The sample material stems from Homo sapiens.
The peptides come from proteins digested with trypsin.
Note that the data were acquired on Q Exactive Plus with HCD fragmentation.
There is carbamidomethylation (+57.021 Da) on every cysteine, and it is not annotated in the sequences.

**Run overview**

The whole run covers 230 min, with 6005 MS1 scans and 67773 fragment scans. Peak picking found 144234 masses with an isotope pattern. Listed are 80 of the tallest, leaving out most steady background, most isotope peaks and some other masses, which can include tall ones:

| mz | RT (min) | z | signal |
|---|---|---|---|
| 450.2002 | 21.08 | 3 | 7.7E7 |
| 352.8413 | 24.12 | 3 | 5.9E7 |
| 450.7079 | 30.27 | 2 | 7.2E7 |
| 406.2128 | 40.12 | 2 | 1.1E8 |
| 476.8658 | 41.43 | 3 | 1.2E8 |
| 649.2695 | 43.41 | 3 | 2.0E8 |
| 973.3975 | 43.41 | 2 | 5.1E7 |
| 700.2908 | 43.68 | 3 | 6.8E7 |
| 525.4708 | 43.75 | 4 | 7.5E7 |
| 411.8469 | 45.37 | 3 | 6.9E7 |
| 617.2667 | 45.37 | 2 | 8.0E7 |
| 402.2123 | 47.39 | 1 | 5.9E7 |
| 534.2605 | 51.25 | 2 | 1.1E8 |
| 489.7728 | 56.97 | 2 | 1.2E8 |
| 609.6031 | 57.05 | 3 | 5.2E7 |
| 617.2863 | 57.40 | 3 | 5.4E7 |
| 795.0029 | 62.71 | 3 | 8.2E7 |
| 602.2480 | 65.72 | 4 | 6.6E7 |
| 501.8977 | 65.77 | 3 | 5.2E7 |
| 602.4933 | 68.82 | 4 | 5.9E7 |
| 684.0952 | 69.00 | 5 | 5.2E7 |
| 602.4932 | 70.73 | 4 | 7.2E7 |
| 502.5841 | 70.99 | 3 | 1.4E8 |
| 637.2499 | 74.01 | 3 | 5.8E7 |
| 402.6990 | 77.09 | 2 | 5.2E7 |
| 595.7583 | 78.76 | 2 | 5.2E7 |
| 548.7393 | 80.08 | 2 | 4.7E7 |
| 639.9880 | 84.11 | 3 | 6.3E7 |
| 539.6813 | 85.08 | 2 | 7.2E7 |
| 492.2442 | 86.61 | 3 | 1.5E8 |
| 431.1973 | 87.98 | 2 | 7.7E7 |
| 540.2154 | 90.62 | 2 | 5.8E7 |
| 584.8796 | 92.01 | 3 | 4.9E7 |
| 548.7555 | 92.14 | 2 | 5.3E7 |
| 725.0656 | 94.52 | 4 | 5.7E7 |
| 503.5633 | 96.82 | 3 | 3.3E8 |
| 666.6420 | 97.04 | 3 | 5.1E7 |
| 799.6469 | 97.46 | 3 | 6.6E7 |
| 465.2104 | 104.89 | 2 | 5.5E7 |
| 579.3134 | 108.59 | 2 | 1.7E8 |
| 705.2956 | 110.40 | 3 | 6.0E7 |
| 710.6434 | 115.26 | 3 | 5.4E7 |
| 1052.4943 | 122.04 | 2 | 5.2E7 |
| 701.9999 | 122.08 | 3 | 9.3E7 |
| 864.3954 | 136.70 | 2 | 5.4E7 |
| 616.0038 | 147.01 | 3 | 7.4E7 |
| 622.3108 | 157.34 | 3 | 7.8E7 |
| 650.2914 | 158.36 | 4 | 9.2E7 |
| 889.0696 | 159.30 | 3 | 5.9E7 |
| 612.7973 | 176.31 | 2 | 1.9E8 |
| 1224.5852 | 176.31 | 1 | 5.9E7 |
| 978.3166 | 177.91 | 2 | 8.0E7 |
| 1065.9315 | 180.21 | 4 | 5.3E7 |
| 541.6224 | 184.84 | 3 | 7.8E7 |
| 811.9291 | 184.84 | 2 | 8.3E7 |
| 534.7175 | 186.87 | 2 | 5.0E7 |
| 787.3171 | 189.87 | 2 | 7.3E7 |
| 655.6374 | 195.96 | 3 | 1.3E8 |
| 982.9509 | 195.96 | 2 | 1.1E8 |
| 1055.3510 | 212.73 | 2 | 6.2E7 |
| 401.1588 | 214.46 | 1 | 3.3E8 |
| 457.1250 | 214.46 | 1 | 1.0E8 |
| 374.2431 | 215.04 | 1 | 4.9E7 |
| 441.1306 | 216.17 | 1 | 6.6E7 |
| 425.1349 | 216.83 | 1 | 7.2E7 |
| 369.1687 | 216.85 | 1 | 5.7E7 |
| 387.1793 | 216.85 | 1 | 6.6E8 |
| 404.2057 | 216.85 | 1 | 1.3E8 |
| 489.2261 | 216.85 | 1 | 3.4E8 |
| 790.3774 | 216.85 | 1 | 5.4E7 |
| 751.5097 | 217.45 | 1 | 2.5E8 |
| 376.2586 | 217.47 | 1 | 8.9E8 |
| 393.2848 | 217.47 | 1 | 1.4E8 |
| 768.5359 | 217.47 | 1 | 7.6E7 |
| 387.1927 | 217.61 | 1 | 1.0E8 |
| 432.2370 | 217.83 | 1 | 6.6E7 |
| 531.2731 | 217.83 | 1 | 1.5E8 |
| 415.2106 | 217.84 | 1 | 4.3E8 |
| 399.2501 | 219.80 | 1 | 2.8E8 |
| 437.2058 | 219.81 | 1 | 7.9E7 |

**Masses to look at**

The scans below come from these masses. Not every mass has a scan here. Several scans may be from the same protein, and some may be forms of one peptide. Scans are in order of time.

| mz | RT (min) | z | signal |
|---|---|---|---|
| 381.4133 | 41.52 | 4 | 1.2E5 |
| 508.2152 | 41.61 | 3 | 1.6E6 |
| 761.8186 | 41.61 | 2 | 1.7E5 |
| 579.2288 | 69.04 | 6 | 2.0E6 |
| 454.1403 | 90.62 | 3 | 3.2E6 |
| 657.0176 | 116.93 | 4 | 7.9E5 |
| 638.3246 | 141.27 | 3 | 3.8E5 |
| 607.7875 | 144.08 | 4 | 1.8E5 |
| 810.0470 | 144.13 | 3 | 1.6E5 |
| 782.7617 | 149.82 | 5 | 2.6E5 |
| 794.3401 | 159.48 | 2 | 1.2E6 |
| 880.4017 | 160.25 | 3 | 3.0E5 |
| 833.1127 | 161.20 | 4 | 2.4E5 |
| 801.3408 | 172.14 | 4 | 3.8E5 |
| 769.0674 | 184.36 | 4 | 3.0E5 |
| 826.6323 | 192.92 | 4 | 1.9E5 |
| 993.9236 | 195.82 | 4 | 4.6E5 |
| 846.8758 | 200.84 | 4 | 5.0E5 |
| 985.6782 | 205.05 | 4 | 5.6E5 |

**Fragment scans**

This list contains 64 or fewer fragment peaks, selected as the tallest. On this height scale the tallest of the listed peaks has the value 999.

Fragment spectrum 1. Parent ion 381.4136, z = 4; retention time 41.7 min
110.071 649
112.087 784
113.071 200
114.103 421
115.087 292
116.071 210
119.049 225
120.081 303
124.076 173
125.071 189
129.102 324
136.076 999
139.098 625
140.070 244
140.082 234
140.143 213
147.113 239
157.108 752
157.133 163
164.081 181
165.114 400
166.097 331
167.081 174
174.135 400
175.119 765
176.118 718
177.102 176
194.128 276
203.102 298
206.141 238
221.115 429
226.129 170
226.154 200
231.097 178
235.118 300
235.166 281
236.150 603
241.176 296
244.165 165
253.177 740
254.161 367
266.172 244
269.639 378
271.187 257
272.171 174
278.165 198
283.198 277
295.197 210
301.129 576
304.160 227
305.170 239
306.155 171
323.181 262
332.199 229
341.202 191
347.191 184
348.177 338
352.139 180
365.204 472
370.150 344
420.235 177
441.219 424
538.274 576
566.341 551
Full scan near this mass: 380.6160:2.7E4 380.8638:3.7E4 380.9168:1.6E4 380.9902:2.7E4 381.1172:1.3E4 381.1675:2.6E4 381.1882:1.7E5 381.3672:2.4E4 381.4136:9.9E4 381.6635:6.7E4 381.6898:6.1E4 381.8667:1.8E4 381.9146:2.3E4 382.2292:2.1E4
Fragment assignments: 175.119 (y1 +R) | 304.160 (y2 +E) | 441.219 (y3 +H) | 221.115 (y3 2+) | 538.274 (y4 +P) | 269.639 (y4 2+) | 301.129 (b2 +YH) | 157.108 (y1-H2O) | 370.150 (b3-H2O) | 110.071 (Imm-H) | 112.087 (Imm-R-NH3) | 136.076 (Imm-Y)
ID: YHSVS(ph)TETPHER 30%; YHSVST(ph)ETPHER 25%; YHS(ph)VSTETPHER 25%; YHSVSTET(ph)PHER 10%
The site of the modification is ambiguous.

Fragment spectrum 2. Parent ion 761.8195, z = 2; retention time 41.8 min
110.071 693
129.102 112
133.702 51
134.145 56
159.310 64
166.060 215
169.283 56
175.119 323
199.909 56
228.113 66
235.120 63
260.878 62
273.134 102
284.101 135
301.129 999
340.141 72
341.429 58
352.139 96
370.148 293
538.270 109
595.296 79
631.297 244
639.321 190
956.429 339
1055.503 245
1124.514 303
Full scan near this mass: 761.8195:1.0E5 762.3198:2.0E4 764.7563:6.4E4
Fragment assignments: 175.119 (y1 +R) | 538.270 (y4 +PHE) | 639.321 (y5 +T) | 956.429 (y8 +STE) | 1055.503 (y9 +V) | 301.129 (b2 +YH) | 1124.514 (y10-H3PO4) | 631.297 (y11-H3PO4 2+) | 370.148 (b3-H3PO4) | 273.134 (a2) | 235.120 (int(PH)) | 110.071 (Imm-H)
ID: YHS(ph)VSTETPHER 95%

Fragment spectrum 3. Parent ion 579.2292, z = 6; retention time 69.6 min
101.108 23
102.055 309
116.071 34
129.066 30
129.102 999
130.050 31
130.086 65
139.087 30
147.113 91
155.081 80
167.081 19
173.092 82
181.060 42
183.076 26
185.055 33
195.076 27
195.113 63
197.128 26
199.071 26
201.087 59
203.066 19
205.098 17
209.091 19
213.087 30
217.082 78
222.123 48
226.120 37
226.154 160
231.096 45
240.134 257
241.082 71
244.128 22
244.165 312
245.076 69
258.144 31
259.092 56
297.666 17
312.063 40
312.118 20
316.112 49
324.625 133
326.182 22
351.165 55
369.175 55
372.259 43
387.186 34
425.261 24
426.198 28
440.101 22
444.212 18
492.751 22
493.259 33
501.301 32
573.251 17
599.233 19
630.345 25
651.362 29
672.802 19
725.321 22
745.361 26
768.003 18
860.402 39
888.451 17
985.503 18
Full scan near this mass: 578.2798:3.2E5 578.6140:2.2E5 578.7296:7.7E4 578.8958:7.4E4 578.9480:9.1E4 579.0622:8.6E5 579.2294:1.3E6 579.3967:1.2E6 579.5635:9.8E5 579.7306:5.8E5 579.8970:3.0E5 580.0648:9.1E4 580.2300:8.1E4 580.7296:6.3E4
Fragment assignments: none
ID: no confident match

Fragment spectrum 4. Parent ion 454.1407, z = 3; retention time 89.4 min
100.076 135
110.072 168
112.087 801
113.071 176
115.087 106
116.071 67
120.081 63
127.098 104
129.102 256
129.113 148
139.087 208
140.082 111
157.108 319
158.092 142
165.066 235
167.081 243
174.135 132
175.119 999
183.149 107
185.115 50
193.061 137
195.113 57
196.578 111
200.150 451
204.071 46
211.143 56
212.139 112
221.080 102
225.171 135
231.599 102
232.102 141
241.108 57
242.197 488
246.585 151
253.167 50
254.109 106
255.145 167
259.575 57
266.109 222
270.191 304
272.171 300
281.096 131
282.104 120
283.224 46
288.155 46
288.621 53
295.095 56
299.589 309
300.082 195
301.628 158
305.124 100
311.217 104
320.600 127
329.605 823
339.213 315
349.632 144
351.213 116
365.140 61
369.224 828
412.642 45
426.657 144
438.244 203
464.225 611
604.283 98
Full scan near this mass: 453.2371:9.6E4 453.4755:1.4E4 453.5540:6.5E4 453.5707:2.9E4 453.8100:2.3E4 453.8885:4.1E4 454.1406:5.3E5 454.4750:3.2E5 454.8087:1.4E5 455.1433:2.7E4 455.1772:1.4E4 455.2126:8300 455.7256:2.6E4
Fragment assignments: none
ID: unassigned

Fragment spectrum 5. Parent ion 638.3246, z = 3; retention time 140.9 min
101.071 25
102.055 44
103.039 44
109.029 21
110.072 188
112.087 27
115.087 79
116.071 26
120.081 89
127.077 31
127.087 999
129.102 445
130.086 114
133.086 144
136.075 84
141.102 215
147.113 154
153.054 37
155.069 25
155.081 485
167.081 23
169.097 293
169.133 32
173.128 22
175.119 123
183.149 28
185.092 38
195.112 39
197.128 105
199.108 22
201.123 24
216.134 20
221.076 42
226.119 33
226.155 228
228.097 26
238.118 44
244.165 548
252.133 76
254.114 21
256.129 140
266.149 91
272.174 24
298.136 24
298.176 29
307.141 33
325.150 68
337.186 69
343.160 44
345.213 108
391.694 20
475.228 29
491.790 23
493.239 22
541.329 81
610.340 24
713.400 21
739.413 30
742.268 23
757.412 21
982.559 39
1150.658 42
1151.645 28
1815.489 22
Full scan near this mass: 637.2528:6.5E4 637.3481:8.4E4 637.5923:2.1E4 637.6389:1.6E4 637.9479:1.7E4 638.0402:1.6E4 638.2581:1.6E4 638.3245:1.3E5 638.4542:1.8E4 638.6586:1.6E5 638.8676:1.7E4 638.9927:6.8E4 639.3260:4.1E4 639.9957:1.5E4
Fragment assignments: 147.113 (y1 +K) | 244.165 (y2 +P) | 345.213 (y3 +T) | 541.329 (y5 +PV) | 155.081 (b2 +GP) | 252.133 (b3 +P) | 129.102 (y1-H2O) | 130.086 (y1-NH3) | 226.155 (y2-H2O) | 491.790 (y9-H3PO4 2+) | 1150.658 (y11-H3PO4) | 127.087 (a2) | 141.102 (int(PA-CO)) | 167.081 (int(SP-H2O)) | 169.097 (int(PA)) | 169.133 (int(PV-CO)) | 173.128 (int(VT-CO)) | 185.092 (int(SP)) | 195.112 (int(PP)) | 197.128 (int(PV)) | 199.108 (int(TP)) | 201.123 (int(VT)) | 238.118 (int(PAS-H2O)) | 256.129 (int(PAS)) | 266.149 (int(PPA)) | 298.176 (int(PVT)) | 337.186 (int(PAPA)) | 343.160 (int(PASS)) | 120.081 (Imm-F)
ID: GPPASSPAPAPKFS(ph)PVTPK 99%

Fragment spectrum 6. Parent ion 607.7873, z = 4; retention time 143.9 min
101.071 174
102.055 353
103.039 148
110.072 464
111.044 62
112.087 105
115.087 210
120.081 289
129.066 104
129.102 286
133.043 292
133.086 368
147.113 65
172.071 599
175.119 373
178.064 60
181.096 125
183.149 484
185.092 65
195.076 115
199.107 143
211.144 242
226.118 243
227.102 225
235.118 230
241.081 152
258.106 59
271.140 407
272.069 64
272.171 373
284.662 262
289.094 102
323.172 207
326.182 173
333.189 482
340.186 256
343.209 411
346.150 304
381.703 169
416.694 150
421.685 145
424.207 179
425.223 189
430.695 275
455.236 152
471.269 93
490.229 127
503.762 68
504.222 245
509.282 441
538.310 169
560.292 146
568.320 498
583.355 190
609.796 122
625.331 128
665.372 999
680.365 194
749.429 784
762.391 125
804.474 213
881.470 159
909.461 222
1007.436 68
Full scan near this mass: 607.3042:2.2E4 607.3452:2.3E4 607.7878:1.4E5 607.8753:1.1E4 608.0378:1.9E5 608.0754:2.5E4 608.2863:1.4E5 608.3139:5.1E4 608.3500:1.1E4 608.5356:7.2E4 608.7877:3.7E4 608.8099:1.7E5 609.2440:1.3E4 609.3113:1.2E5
Fragment assignments: 175.119 (y1 +R) | 343.209 (y3 +PA) | 471.269 (y4 +Q) | 568.320 (y5 +P) | 284.662 (y5 2+) | 665.372 (y6 +P) | 333.189 (y6 2+) | 430.695 (b7 2+) | 1007.436 (b8 +F) | 504.222 (b8 2+) | 326.182 (y3-NH3) | 425.223 (b4-H3PO4) | 538.310 (b5-H3PO4) | 625.331 (b6-H3PO4) | 762.391 (b7-H3PO4) | 381.703 (b7-H3PO4 2+) | 421.685 (b7-H2O 2+) | 909.461 (b8-H3PO4) | 455.236 (b8-H3PO4 2+) | 503.762 (b9-H3PO4 2+) | 323.172 (int(PPQ)) | 340.186 (int(PIE)) | 101.071 (Imm-Q) | 102.055 (Imm-E) | 110.072 (Imm-H) | 112.087 (Imm-R-NH3) | 120.081 (Imm-F) | 133.043 (Imm-C(cam))
ID: RANT(ph)LSHFPIECQEPPQPAR 85%; RANTLS(ph)HFPIECQEPPQPAR 10%
The site of the modification is ambiguous.

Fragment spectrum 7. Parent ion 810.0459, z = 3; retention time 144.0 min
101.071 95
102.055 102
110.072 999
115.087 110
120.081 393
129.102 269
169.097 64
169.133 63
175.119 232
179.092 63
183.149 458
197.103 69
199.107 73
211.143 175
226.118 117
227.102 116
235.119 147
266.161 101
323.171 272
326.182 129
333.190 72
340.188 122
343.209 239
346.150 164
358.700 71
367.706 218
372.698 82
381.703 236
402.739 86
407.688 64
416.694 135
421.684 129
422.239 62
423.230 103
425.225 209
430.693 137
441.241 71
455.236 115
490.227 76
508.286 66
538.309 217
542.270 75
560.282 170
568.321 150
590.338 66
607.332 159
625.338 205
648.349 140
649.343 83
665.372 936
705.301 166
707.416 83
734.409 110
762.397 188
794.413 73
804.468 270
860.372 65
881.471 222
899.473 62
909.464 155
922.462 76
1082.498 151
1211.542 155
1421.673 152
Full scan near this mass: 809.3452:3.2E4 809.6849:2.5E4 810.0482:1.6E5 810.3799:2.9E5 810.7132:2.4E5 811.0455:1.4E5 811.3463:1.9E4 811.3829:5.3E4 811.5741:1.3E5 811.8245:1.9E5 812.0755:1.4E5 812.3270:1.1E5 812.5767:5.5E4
The same neutral mass as scan 6, at another charge and at about the same time. Shared peaks include that scan's b7 2+, y1, y3, y5, y6 and y6 2+.
Fragment assignments: 175.119 (y1 +R) | 343.209 (y3 +PA) | 568.321 (y5 +PQ) | 665.372 (y6 +P) | 333.190 (y6 2+) | 794.413 (y7 +E) | 922.462 (y8 +Q) | 1082.498 (y9 +C) | 1211.542 (y10 +E) | 1421.673 (y12 +PI) | 860.372 (b7) | 430.693 (b7 2+) | 326.182 (y3-NH3) | 648.349 (y6-NH3) | 425.225 (b4-H3PO4) | 538.309 (b5-H3PO4) | 625.338 (b6-H3PO4) | 705.301 (b6-H2O) | 762.397 (b7-H3PO4) | 381.703 (b7-H3PO4 2+) | 421.684 (b7-H2O 2+) | 909.464 (b8-H3PO4) | 455.236 (b8-H3PO4 2+) | 169.097 (int(PA)) | 183.149 (int(PI-CO)) | 199.107 (int(EP-CO)) | 211.143 (int(PI)) | 226.118 (int(PQ)) | 227.102 (int(EP)) | 323.171 (int(PPQ)) | 340.188 (int(PIE)) | 101.071 (Imm-Q) | 102.055 (Imm-E) | 110.072 (Imm-H) | 120.081 (Imm-F)
ID: RANT(ph)LSHFPIECQEPPQPAR 95%

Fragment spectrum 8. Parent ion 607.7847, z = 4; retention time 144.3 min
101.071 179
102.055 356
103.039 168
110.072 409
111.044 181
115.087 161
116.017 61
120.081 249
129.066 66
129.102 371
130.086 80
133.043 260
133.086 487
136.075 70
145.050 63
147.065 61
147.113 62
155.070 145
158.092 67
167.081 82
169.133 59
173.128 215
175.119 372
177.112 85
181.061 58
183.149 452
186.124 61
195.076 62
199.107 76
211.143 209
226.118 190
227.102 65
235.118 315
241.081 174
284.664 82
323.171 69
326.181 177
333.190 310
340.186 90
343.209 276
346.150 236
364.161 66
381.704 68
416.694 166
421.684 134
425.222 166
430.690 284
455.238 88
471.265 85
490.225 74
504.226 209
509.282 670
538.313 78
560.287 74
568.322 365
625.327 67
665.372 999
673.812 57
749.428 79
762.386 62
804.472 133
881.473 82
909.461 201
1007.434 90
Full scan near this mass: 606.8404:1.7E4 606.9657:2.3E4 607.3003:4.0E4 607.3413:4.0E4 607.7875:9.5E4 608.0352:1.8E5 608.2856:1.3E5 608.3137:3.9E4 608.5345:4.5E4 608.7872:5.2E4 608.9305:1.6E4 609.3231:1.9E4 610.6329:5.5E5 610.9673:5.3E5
The same neutral mass as scan 7, in a different charge state and at about the same time. Recurring here: scan 7's b7 2+, y1, y3, y5, y6 and y6 2+.
Fragment assignments: 175.119 (y1 +R) | 343.209 (y3 +PA) | 471.265 (y4 +Q) | 568.322 (y5 +P) | 284.664 (y5 2+) | 665.372 (y6 +P) | 333.190 (y6 2+) | 430.690 (b7 2+) | 1007.434 (b8 +F) | 504.226 (b8 2+) | 673.812 (b11 2+ +PIE) | 158.092 (y1-NH3) | 326.181 (y3-NH3) | 425.222 (b4-H3PO4) | 538.313 (b5-H3PO4) | 381.704 (b7-H3PO4 2+) | 421.684 (b7-H2O 2+) | 909.461 (b8-H3PO4) | 455.238 (b8-H3PO4 2+) | 183.149 (int(PI-CO)) | 199.107 (int(EP-CO)) | 211.143 (int(PI)) | 226.118 (int(PQ)) | 227.102 (int(EP)) | 323.171 (int(PPQ)) | 340.186 (int(PIE)) | 101.071 (Imm-Q) | 102.055 (Imm-E) | 110.072 (Imm-H) | 120.081 (Imm-F) | 133.043 (Imm-C(cam))
ID: RANT(ph)LSHFPIECQEPPQPAR 80%; RANTLS(ph)HFPIECQEPPQPAR 20%
The site of the modification is ambiguous.

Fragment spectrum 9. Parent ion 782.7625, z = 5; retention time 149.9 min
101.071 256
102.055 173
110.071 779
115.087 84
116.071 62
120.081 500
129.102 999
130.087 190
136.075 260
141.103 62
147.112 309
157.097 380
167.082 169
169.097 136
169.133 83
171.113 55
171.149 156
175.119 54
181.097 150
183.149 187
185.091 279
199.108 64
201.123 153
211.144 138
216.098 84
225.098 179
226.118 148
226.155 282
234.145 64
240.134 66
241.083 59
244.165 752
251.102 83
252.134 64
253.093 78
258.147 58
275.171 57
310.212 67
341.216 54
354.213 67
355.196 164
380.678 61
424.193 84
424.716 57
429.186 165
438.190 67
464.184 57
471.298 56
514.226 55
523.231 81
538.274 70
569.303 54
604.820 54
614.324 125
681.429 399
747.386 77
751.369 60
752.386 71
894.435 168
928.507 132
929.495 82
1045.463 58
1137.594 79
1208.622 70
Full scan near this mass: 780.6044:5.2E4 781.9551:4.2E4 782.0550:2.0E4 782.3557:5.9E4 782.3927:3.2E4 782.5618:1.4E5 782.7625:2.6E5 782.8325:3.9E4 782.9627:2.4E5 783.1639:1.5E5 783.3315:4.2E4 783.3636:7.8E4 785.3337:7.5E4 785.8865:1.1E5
Fragment assignments: 147.112 (y1 +K) | 244.165 (y2 +P) | 471.298 (y4 +VQ) | 681.429 (y6 +PI) | 341.216 (y6 2+) | 1137.594 (y10) | 569.303 (y10 2+) | 1208.622 (y11 +A) | 604.820 (y11 2+) | 185.091 (b2 +SP) | 514.226 (b5 +QNS) | 438.190 (b8 2+ +HSH) | 129.102 (y1-H2O) | 130.087 (y1-NH3) | 226.155 (y2-H2O) | 354.213 (y3-H2O) | 355.196 (y3-NH3) | 167.082 (b2-H2O) | 429.186 (b8-H2O 2+) | 523.231 (b10-H3PO4 2+) | 157.097 (a2) | 171.113 (int(PT-CO)) | 181.097 (int(PT-H2O)) | 183.149 (int(PI-CO)) | 199.108 (int(PT)) | 211.144 (int(PI)) | 225.098 (int(SH)) | 226.118 (int(PQ)) | 253.093 (int(DH)) | 310.212 (int(PIV)) | 614.324 (int(PSSSVR)) | 101.071 (Imm-Q) | 110.071 (Imm-H) | 120.081 (Imm-F)
ID: SPQNSHSHST(ph)PSSSVRPNS(ph)PSPTALAFGDHPIVQPK selected as M+1 10%; SPQNSHSHST(ph)PSSSVRPNSPS(ph)PTALAFGDHPIVQPK selected as M+1 10%; SPQNSHS(ph)HSTPSSSVRPNS(ph)PSPTALAFGDHPIVQPK selected as M+1 5%; SPQNSHS(ph)HSTPSSSVRPNSPS(ph)PTALAFGDHPIVQPK selected as M+1 5%
The site of the modification is ambiguous.

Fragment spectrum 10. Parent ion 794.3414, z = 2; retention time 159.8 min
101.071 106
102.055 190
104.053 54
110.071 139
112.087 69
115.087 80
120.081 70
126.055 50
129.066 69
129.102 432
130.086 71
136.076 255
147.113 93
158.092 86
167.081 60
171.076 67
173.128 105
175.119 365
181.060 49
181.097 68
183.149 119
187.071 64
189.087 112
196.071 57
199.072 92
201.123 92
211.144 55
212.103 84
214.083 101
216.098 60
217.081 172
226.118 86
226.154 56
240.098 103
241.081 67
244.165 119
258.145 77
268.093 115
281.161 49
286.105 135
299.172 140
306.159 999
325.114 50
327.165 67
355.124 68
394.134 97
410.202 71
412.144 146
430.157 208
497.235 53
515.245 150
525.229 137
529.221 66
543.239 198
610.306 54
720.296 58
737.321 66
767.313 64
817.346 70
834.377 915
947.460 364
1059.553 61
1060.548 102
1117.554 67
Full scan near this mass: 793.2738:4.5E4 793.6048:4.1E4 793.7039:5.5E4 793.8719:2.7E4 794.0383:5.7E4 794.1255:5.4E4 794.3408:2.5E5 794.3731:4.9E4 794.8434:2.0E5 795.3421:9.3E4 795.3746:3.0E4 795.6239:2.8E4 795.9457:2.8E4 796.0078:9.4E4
Fragment assignments: 175.119 (y1 +R) | 306.159 (y2 +M) | 737.321 (y6) | 834.377 (y7 +P) | 947.460 (y8 +L) | 1060.548 (y9 +I) | 217.081 (b2 +SE) | 158.092 (y1-NH3) | 720.296 (y6-NH3) | 817.346 (y7-NH3) | 199.072 (b2-H2O) | 286.105 (b3-H3PO4) | 430.157 (b5-H3PO4) | 543.239 (b6-H3PO4) | 189.087 (a2) | 183.149 (int(LP-CO)) | 211.144 (int(LP)) | 212.103 (int(PN)) | 216.098 (int(NT)) | 258.145 (int(SGI)) | 529.221 (int(PNTTD)) | 102.055 (Imm-E) | 104.053 (Imm-M) | 112.087 (Imm-R-NH3)
ID: SES(ph)SGILPNTTDMR 65%; SESS(ph)GILPNTTDMR 30%
The site of the modification is ambiguous.

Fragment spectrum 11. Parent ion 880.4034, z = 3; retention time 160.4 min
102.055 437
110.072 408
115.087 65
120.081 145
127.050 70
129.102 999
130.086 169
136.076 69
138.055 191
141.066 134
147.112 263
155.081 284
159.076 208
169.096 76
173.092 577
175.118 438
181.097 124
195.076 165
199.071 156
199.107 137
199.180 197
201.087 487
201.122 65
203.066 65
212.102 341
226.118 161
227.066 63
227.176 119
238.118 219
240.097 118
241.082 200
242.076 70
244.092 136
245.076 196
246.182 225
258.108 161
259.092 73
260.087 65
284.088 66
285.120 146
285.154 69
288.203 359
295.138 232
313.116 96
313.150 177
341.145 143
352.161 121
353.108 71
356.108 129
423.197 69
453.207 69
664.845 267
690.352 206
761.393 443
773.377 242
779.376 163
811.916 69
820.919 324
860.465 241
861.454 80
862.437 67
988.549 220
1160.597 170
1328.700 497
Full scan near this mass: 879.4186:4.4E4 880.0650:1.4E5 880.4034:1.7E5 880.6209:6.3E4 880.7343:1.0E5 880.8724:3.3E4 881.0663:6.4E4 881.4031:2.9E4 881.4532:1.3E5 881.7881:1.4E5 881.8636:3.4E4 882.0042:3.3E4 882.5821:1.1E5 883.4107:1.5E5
Fragment assignments: 175.118 (y1 +R) | 288.203 (y2 +L) | 690.352 (y5 +SWE) | 761.393 (y6 +A) | 860.465 (y7 +V) | 988.549 (y8 +K) | 1160.597 (y10 +GD) | 1328.700 (y12 +PA) | 664.845 (y12 2+) | 820.919 (y16 2+) | 201.087 (b2 +AE) | 258.108 (b3 +G) | 811.916 (y16-H2O 2+) | 862.437 (y17-H3PO4 2+) | 240.097 (b3-H2O) | 173.092 (a2) | 212.102 (int(PGG)) | 226.118 (int(PAG)) | 242.076 (int(GDS-H2O)) | 244.092 (int(AGD)) | 260.087 (int(GDS)) | 313.150 (int(PGGT)) | 341.145 (int(PAGD)) | 102.055 (Imm-E)
ID: AEGDSAGTAGT(ph)PGGTPAGDKVASWELR selected as M+1 65%; AEGDSAGTAGTPGGT(ph)PAGDKVASWELR selected as M+1 20%
The site of the modification is ambiguous.

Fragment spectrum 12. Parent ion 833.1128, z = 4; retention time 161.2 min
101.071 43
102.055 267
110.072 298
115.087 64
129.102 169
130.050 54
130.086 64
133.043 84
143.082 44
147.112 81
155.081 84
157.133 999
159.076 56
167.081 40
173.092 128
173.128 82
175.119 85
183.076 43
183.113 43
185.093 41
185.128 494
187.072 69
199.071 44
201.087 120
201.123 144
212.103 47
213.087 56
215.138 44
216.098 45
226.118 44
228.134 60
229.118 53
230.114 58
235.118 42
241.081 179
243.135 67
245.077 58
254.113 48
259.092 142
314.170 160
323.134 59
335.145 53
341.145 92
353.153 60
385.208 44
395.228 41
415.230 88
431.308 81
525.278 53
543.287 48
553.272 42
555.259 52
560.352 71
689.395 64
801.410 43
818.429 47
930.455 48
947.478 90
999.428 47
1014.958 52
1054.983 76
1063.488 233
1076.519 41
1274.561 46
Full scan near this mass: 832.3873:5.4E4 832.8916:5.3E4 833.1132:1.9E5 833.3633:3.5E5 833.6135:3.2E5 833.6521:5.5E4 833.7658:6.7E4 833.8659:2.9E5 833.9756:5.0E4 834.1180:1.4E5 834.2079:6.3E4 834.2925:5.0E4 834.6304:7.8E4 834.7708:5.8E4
Fragment assignments: 147.112 (y1 +K) | 431.308 (y3 +RK) | 560.352 (y4 +E) | 689.395 (y5 +E) | 818.429 (y6 +E) | 947.478 (y7 +E) | 1076.519 (y8 +E) | 185.128 (b2 +AL) | 314.170 (b3 +E) | 385.208 (b4 +A) | 129.102 (y1-H2O) | 130.086 (y1-NH3) | 801.410 (y6-NH3) | 930.455 (y7-NH3) | 157.133 (a2) | 115.087 (int(AA-CO)) | 143.082 (int(AA)) | 159.076 (int(AS)) | 173.092 (int(EA-CO)) | 173.128 (int(SL-CO)) | 183.076 (int(EA-H2O)) | 183.113 (int(SL-H2O)) | 201.087 (int(EA)) | 201.123 (int(SL)) | 212.103 (int(AAS-H2O)) | 215.138 (int(LE-CO)) | 230.114 (int(AAS)) | 235.118 (int(HP)) | 241.081 (int(EE-H2O)) | 243.135 (int(LE)) | 259.092 (int(EE)) | 543.287 (int(EERK)) | 101.071 (Imm-Q) | 102.055 (Imm-E) | 110.072 (Imm-H) | 133.043 (Imm-C(cam))
ID: ALEAASLS(ph)QHPPS(ph)LCISDSEEEEEERKK 20%; ALEAASLS(ph)QHPPSLCIS(ph)DSEEEEEERKK 15%; ALEAAS(ph)LSQHPPS(ph)LCISDSEEEEEERKK 10%; ALEAASLSQHPPS(ph)LCIS(ph)DSEEEEEERKK 10%
The site of the modification is ambiguous.

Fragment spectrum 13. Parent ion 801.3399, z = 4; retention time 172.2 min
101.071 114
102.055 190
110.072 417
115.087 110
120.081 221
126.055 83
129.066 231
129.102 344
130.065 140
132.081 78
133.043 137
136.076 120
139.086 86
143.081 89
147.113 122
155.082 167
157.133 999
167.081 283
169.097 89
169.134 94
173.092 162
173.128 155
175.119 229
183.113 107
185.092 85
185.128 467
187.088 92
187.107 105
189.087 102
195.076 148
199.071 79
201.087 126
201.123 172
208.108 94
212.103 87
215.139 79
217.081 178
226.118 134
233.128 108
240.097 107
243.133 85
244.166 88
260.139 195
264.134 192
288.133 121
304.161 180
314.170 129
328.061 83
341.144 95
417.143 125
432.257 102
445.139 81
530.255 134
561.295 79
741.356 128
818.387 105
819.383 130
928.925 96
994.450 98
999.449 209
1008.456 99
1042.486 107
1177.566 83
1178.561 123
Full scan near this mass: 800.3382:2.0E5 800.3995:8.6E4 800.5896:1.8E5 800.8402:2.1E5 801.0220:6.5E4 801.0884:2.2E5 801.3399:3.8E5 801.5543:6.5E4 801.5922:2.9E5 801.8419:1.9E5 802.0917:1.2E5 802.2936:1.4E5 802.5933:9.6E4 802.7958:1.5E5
Fragment assignments: 147.113 (y1 +K) | 432.257 (y3 +ER) | 561.295 (y4 +E) | 819.383 (y6 +EE) | 185.128 (b2 +AL) | 314.170 (b3 +E) | 129.102 (y1-H2O) | 157.133 (a2) | 101.071 (Imm-Q) | 102.055 (Imm-E) | 110.072 (Imm-H) | 133.043 (Imm-C(cam))
ID: ALEAAS(ph)LSQHPPSLCIS(ph)DSEEEEEERK selected as M+1 20%; ALEAASLS(ph)QHPPSLCIS(ph)DSEEEEEERK selected as M+1 15%; ALEAAS(ph)LSQHPPS(ph)LCISDSEEEEEERK selected as M+1 15%; ALEAASLS(ph)QHPPS(ph)LCISDSEEEEEERK selected as M+1 10%
The site of the modification is ambiguous.

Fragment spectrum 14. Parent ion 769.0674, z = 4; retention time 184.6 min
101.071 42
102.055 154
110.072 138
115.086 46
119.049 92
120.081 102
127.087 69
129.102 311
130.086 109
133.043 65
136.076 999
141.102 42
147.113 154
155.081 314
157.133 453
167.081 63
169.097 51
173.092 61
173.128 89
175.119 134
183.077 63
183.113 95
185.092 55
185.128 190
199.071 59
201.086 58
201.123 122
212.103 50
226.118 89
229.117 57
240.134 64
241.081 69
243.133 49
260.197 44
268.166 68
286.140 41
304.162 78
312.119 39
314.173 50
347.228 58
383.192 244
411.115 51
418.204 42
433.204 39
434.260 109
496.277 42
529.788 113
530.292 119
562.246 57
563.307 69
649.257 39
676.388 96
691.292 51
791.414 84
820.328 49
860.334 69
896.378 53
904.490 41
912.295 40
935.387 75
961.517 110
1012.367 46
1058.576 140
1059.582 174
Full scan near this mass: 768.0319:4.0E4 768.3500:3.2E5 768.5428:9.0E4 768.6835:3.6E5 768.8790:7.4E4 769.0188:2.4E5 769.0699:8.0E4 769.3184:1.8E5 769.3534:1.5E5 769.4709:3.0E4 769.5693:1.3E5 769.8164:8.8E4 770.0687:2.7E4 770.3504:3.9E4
Fragment assignments: 175.119 (y1 +R) | 304.162 (y2 +E) | 433.204 (y3 +E) | 562.246 (y4 +E) | 691.292 (y5 +E) | 820.328 (y6 +E) | 185.128 (b2 +AL) | 314.173 (b3 +E) | 157.133 (a2) | 101.071 (Imm-Q) | 102.055 (Imm-E) | 110.072 (Imm-H) | 133.043 (Imm-C(cam))
ID: ALEAAS(ph)LSQHPPS(ph)LCISDSEEEEEER 15%; ALEAAS(ph)LSQHPPSLCIS(ph)DSEEEEEER 10%; ALEAAS(ph)LS(ph)QHPPSLCISDSEEEEEER 10%; ALEAASLS(ph)QHPPS(ph)LCISDSEEEEEER 10%
The site of the modification is ambiguous.

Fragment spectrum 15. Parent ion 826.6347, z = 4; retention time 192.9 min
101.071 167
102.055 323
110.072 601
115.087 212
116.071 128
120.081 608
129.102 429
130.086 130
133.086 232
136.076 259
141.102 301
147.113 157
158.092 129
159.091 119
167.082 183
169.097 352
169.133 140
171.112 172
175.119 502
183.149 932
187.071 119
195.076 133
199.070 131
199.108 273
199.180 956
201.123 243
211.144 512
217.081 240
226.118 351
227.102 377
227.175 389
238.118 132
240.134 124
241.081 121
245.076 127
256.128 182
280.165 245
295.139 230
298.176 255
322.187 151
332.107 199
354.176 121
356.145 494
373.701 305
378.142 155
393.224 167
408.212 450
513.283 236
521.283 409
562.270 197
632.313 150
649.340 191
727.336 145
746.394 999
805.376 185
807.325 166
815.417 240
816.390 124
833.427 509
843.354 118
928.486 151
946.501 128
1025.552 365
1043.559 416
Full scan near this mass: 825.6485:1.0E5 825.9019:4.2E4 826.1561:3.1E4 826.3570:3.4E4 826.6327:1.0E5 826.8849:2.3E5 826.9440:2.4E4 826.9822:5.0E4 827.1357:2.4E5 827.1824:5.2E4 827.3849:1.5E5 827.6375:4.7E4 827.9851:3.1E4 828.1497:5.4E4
Fragment assignments: 175.119 (y1 +R) | 322.187 (y2 +F) | 393.224 (y3 +A) | 521.283 (y4 +Q) | 649.340 (y5 +Q) | 746.394 (y6 +P) | 373.701 (y6 2+) | 833.427 (y7 +S) | 946.501 (y8 +L) | 1043.559 (y9 +P) | 227.175 (b2 +LL) | 815.417 (b8) | 158.092 (y1-NH3) | 632.313 (y5-NH3) | 408.212 (y7-H2O 2+) | 1025.552 (y9-H2O) | 513.283 (y9-H2O 2+) | 199.180 (a2) | 141.102 (int(PA-CO)) | 169.097 (int(PA)) | 171.112 (int(LG)) | 183.149 (int(LP-CO)) | 199.070 (int(SE-H2O)) | 199.108 (int(PE-CO)) | 201.123 (int(LS)) | 211.144 (int(LP)) | 217.081 (int(SE)) | 226.118 (int(PQ)) | 227.102 (int(PE)) | 245.076 (int(ED)) | 280.165 (int(PLS-H2O)) | 298.176 (int(PLS)) | 332.107 (int(SED)) | 354.176 (int(PQQ)) | 356.145 (int(PEE)) | 101.071 (Imm-Q) | 102.055 (Imm-E) | 110.072 (Imm-H) | 120.081 (Imm-F)
ID: LLGSSEDLSSDS(ph)ESHLPEEPAPLSPQQAFR 20%; LLGSSEDLSSDSES(ph)HLPEEPAPLSPQQAFR 15%; LLGSSEDLSS(ph)DSESHLPEEPAPLSPQQAFR 15%; LLGSSEDLS(ph)SDSESHLPEEPAPLSPQQAFR 15%
The site of the modification is ambiguous.

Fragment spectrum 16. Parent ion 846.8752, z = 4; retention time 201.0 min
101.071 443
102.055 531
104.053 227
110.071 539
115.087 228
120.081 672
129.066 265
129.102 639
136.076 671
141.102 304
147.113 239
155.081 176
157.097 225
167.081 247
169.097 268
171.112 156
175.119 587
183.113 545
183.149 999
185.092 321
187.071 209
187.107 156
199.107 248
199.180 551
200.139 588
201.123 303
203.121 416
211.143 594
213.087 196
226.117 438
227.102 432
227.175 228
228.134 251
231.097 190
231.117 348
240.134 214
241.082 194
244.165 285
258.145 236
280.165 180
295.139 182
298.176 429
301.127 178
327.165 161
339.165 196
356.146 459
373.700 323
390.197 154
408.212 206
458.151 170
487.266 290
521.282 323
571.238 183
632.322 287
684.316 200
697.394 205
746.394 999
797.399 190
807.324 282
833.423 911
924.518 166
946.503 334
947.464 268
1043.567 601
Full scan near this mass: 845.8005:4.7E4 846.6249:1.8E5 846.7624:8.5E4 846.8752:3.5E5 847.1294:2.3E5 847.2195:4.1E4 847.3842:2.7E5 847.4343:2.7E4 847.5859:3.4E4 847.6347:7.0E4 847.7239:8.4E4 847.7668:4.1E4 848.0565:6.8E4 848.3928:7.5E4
Fragment assignments: 175.119 (y1 +R) | 521.282 (y4 +QAF) | 746.394 (y6 +PQ) | 373.700 (y6 2+) | 833.423 (y7 +S) | 946.503 (y8 +L) | 1043.567 (y9 +P) | 227.175 (b2 +LL) | 408.212 (y7-H2O 2+) | 684.316 (b7-H3PO4) | 797.399 (b8-H3PO4) | 199.180 (a2) | 280.165 (int(PLS-H2O)) | 298.176 (int(PLS)) | 356.146 (int(PEE)) | 101.071 (Imm-Q) | 102.055 (Imm-E) | 110.071 (Imm-H) | 120.081 (Imm-F)
ID: LLGS(ph)SEDLSSDS(ph)ESHLPEEPAPLSPQQAFR selected as M+1 10%; LLGSS(ph)EDLSSDS(ph)ESHLPEEPAPLSPQQAFR selected as M+1 10%; LLGS(ph)SEDLSSDSES(ph)HLPEEPAPLSPQQAFR selected as M+1 10%; LLGSS(ph)EDLSSDSES(ph)HLPEEPAPLSPQQAFR selected as M+1 10%
The site of the modification is ambiguous.

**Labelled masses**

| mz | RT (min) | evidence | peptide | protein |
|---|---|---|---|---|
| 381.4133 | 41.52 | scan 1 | YHSVS(ph)TETPHER (site uncertain) | TBC1D1 |
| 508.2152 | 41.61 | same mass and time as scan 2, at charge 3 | YHS(ph)VSTETPHER | TBC1D1 |
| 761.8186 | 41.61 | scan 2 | YHS(ph)VSTETPHER | TBC1D1 |
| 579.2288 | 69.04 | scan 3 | unlabelled | - |
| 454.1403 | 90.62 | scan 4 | unlabelled | - |
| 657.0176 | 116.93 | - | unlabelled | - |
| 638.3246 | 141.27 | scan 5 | GPPASSPAPAPKFS(ph)PVTPK | ZYX |
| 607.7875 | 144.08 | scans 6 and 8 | RANT(ph)LSHFPIECQEPPQPAR (site uncertain) | TBC1D1 |
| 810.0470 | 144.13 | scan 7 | RANT(ph)LSHFPIECQEPPQPAR | TBC1D1 |
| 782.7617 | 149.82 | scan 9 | SPQNSHSHST(ph)PSSSVRPNS(ph)PSPTALAFGDHPIVQPK selected as M+1 (only a guess) | TLK1, if the peptide is right |
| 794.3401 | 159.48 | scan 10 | SES(ph)SGILPNTTDMR (site uncertain) | AKAP1 |
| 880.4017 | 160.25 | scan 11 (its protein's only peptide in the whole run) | AEGDSAGTAGT(ph)PGGTPAGDKVASWELR selected as M+1 (site uncertain) | SMARCD2 (rests on one peptide) |
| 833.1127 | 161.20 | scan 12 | ALEAASLS(ph)QHPPS(ph)LCISDSEEEEEERKK (only a guess) | RRP8, if the peptide is right |
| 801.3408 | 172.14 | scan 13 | ALEAAS(ph)LSQHPPSLCIS(ph)DSEEEEEERK selected as M+1 (only a guess) | RRP8, if the peptide is right |
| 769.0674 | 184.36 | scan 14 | ALEAAS(ph)LSQHPPS(ph)LCISDSEEEEEER (only a guess) | RRP8, if the peptide is right |
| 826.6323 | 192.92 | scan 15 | LLGSSEDLSSDS(ph)ESHLPEEPAPLSPQQAFR (only a guess) | TBC1D1, if the peptide is right |
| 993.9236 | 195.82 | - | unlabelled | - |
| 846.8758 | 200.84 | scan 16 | LLGS(ph)SEDLSSDS(ph)ESHLPEEPAPLSPQQAFR selected as M+1 (only a guess) | TBC1D1, if the peptide is right |
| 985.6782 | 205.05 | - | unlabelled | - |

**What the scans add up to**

- Scans 1, 2, 6, 7 and 8: 2 peptides of TBC1 domain family member 1 (TBC1D1, Q86TI0). These scans cover residues 593-612 and 625-636 of its 1168 residues. Scans 15 and 16 may belong here too.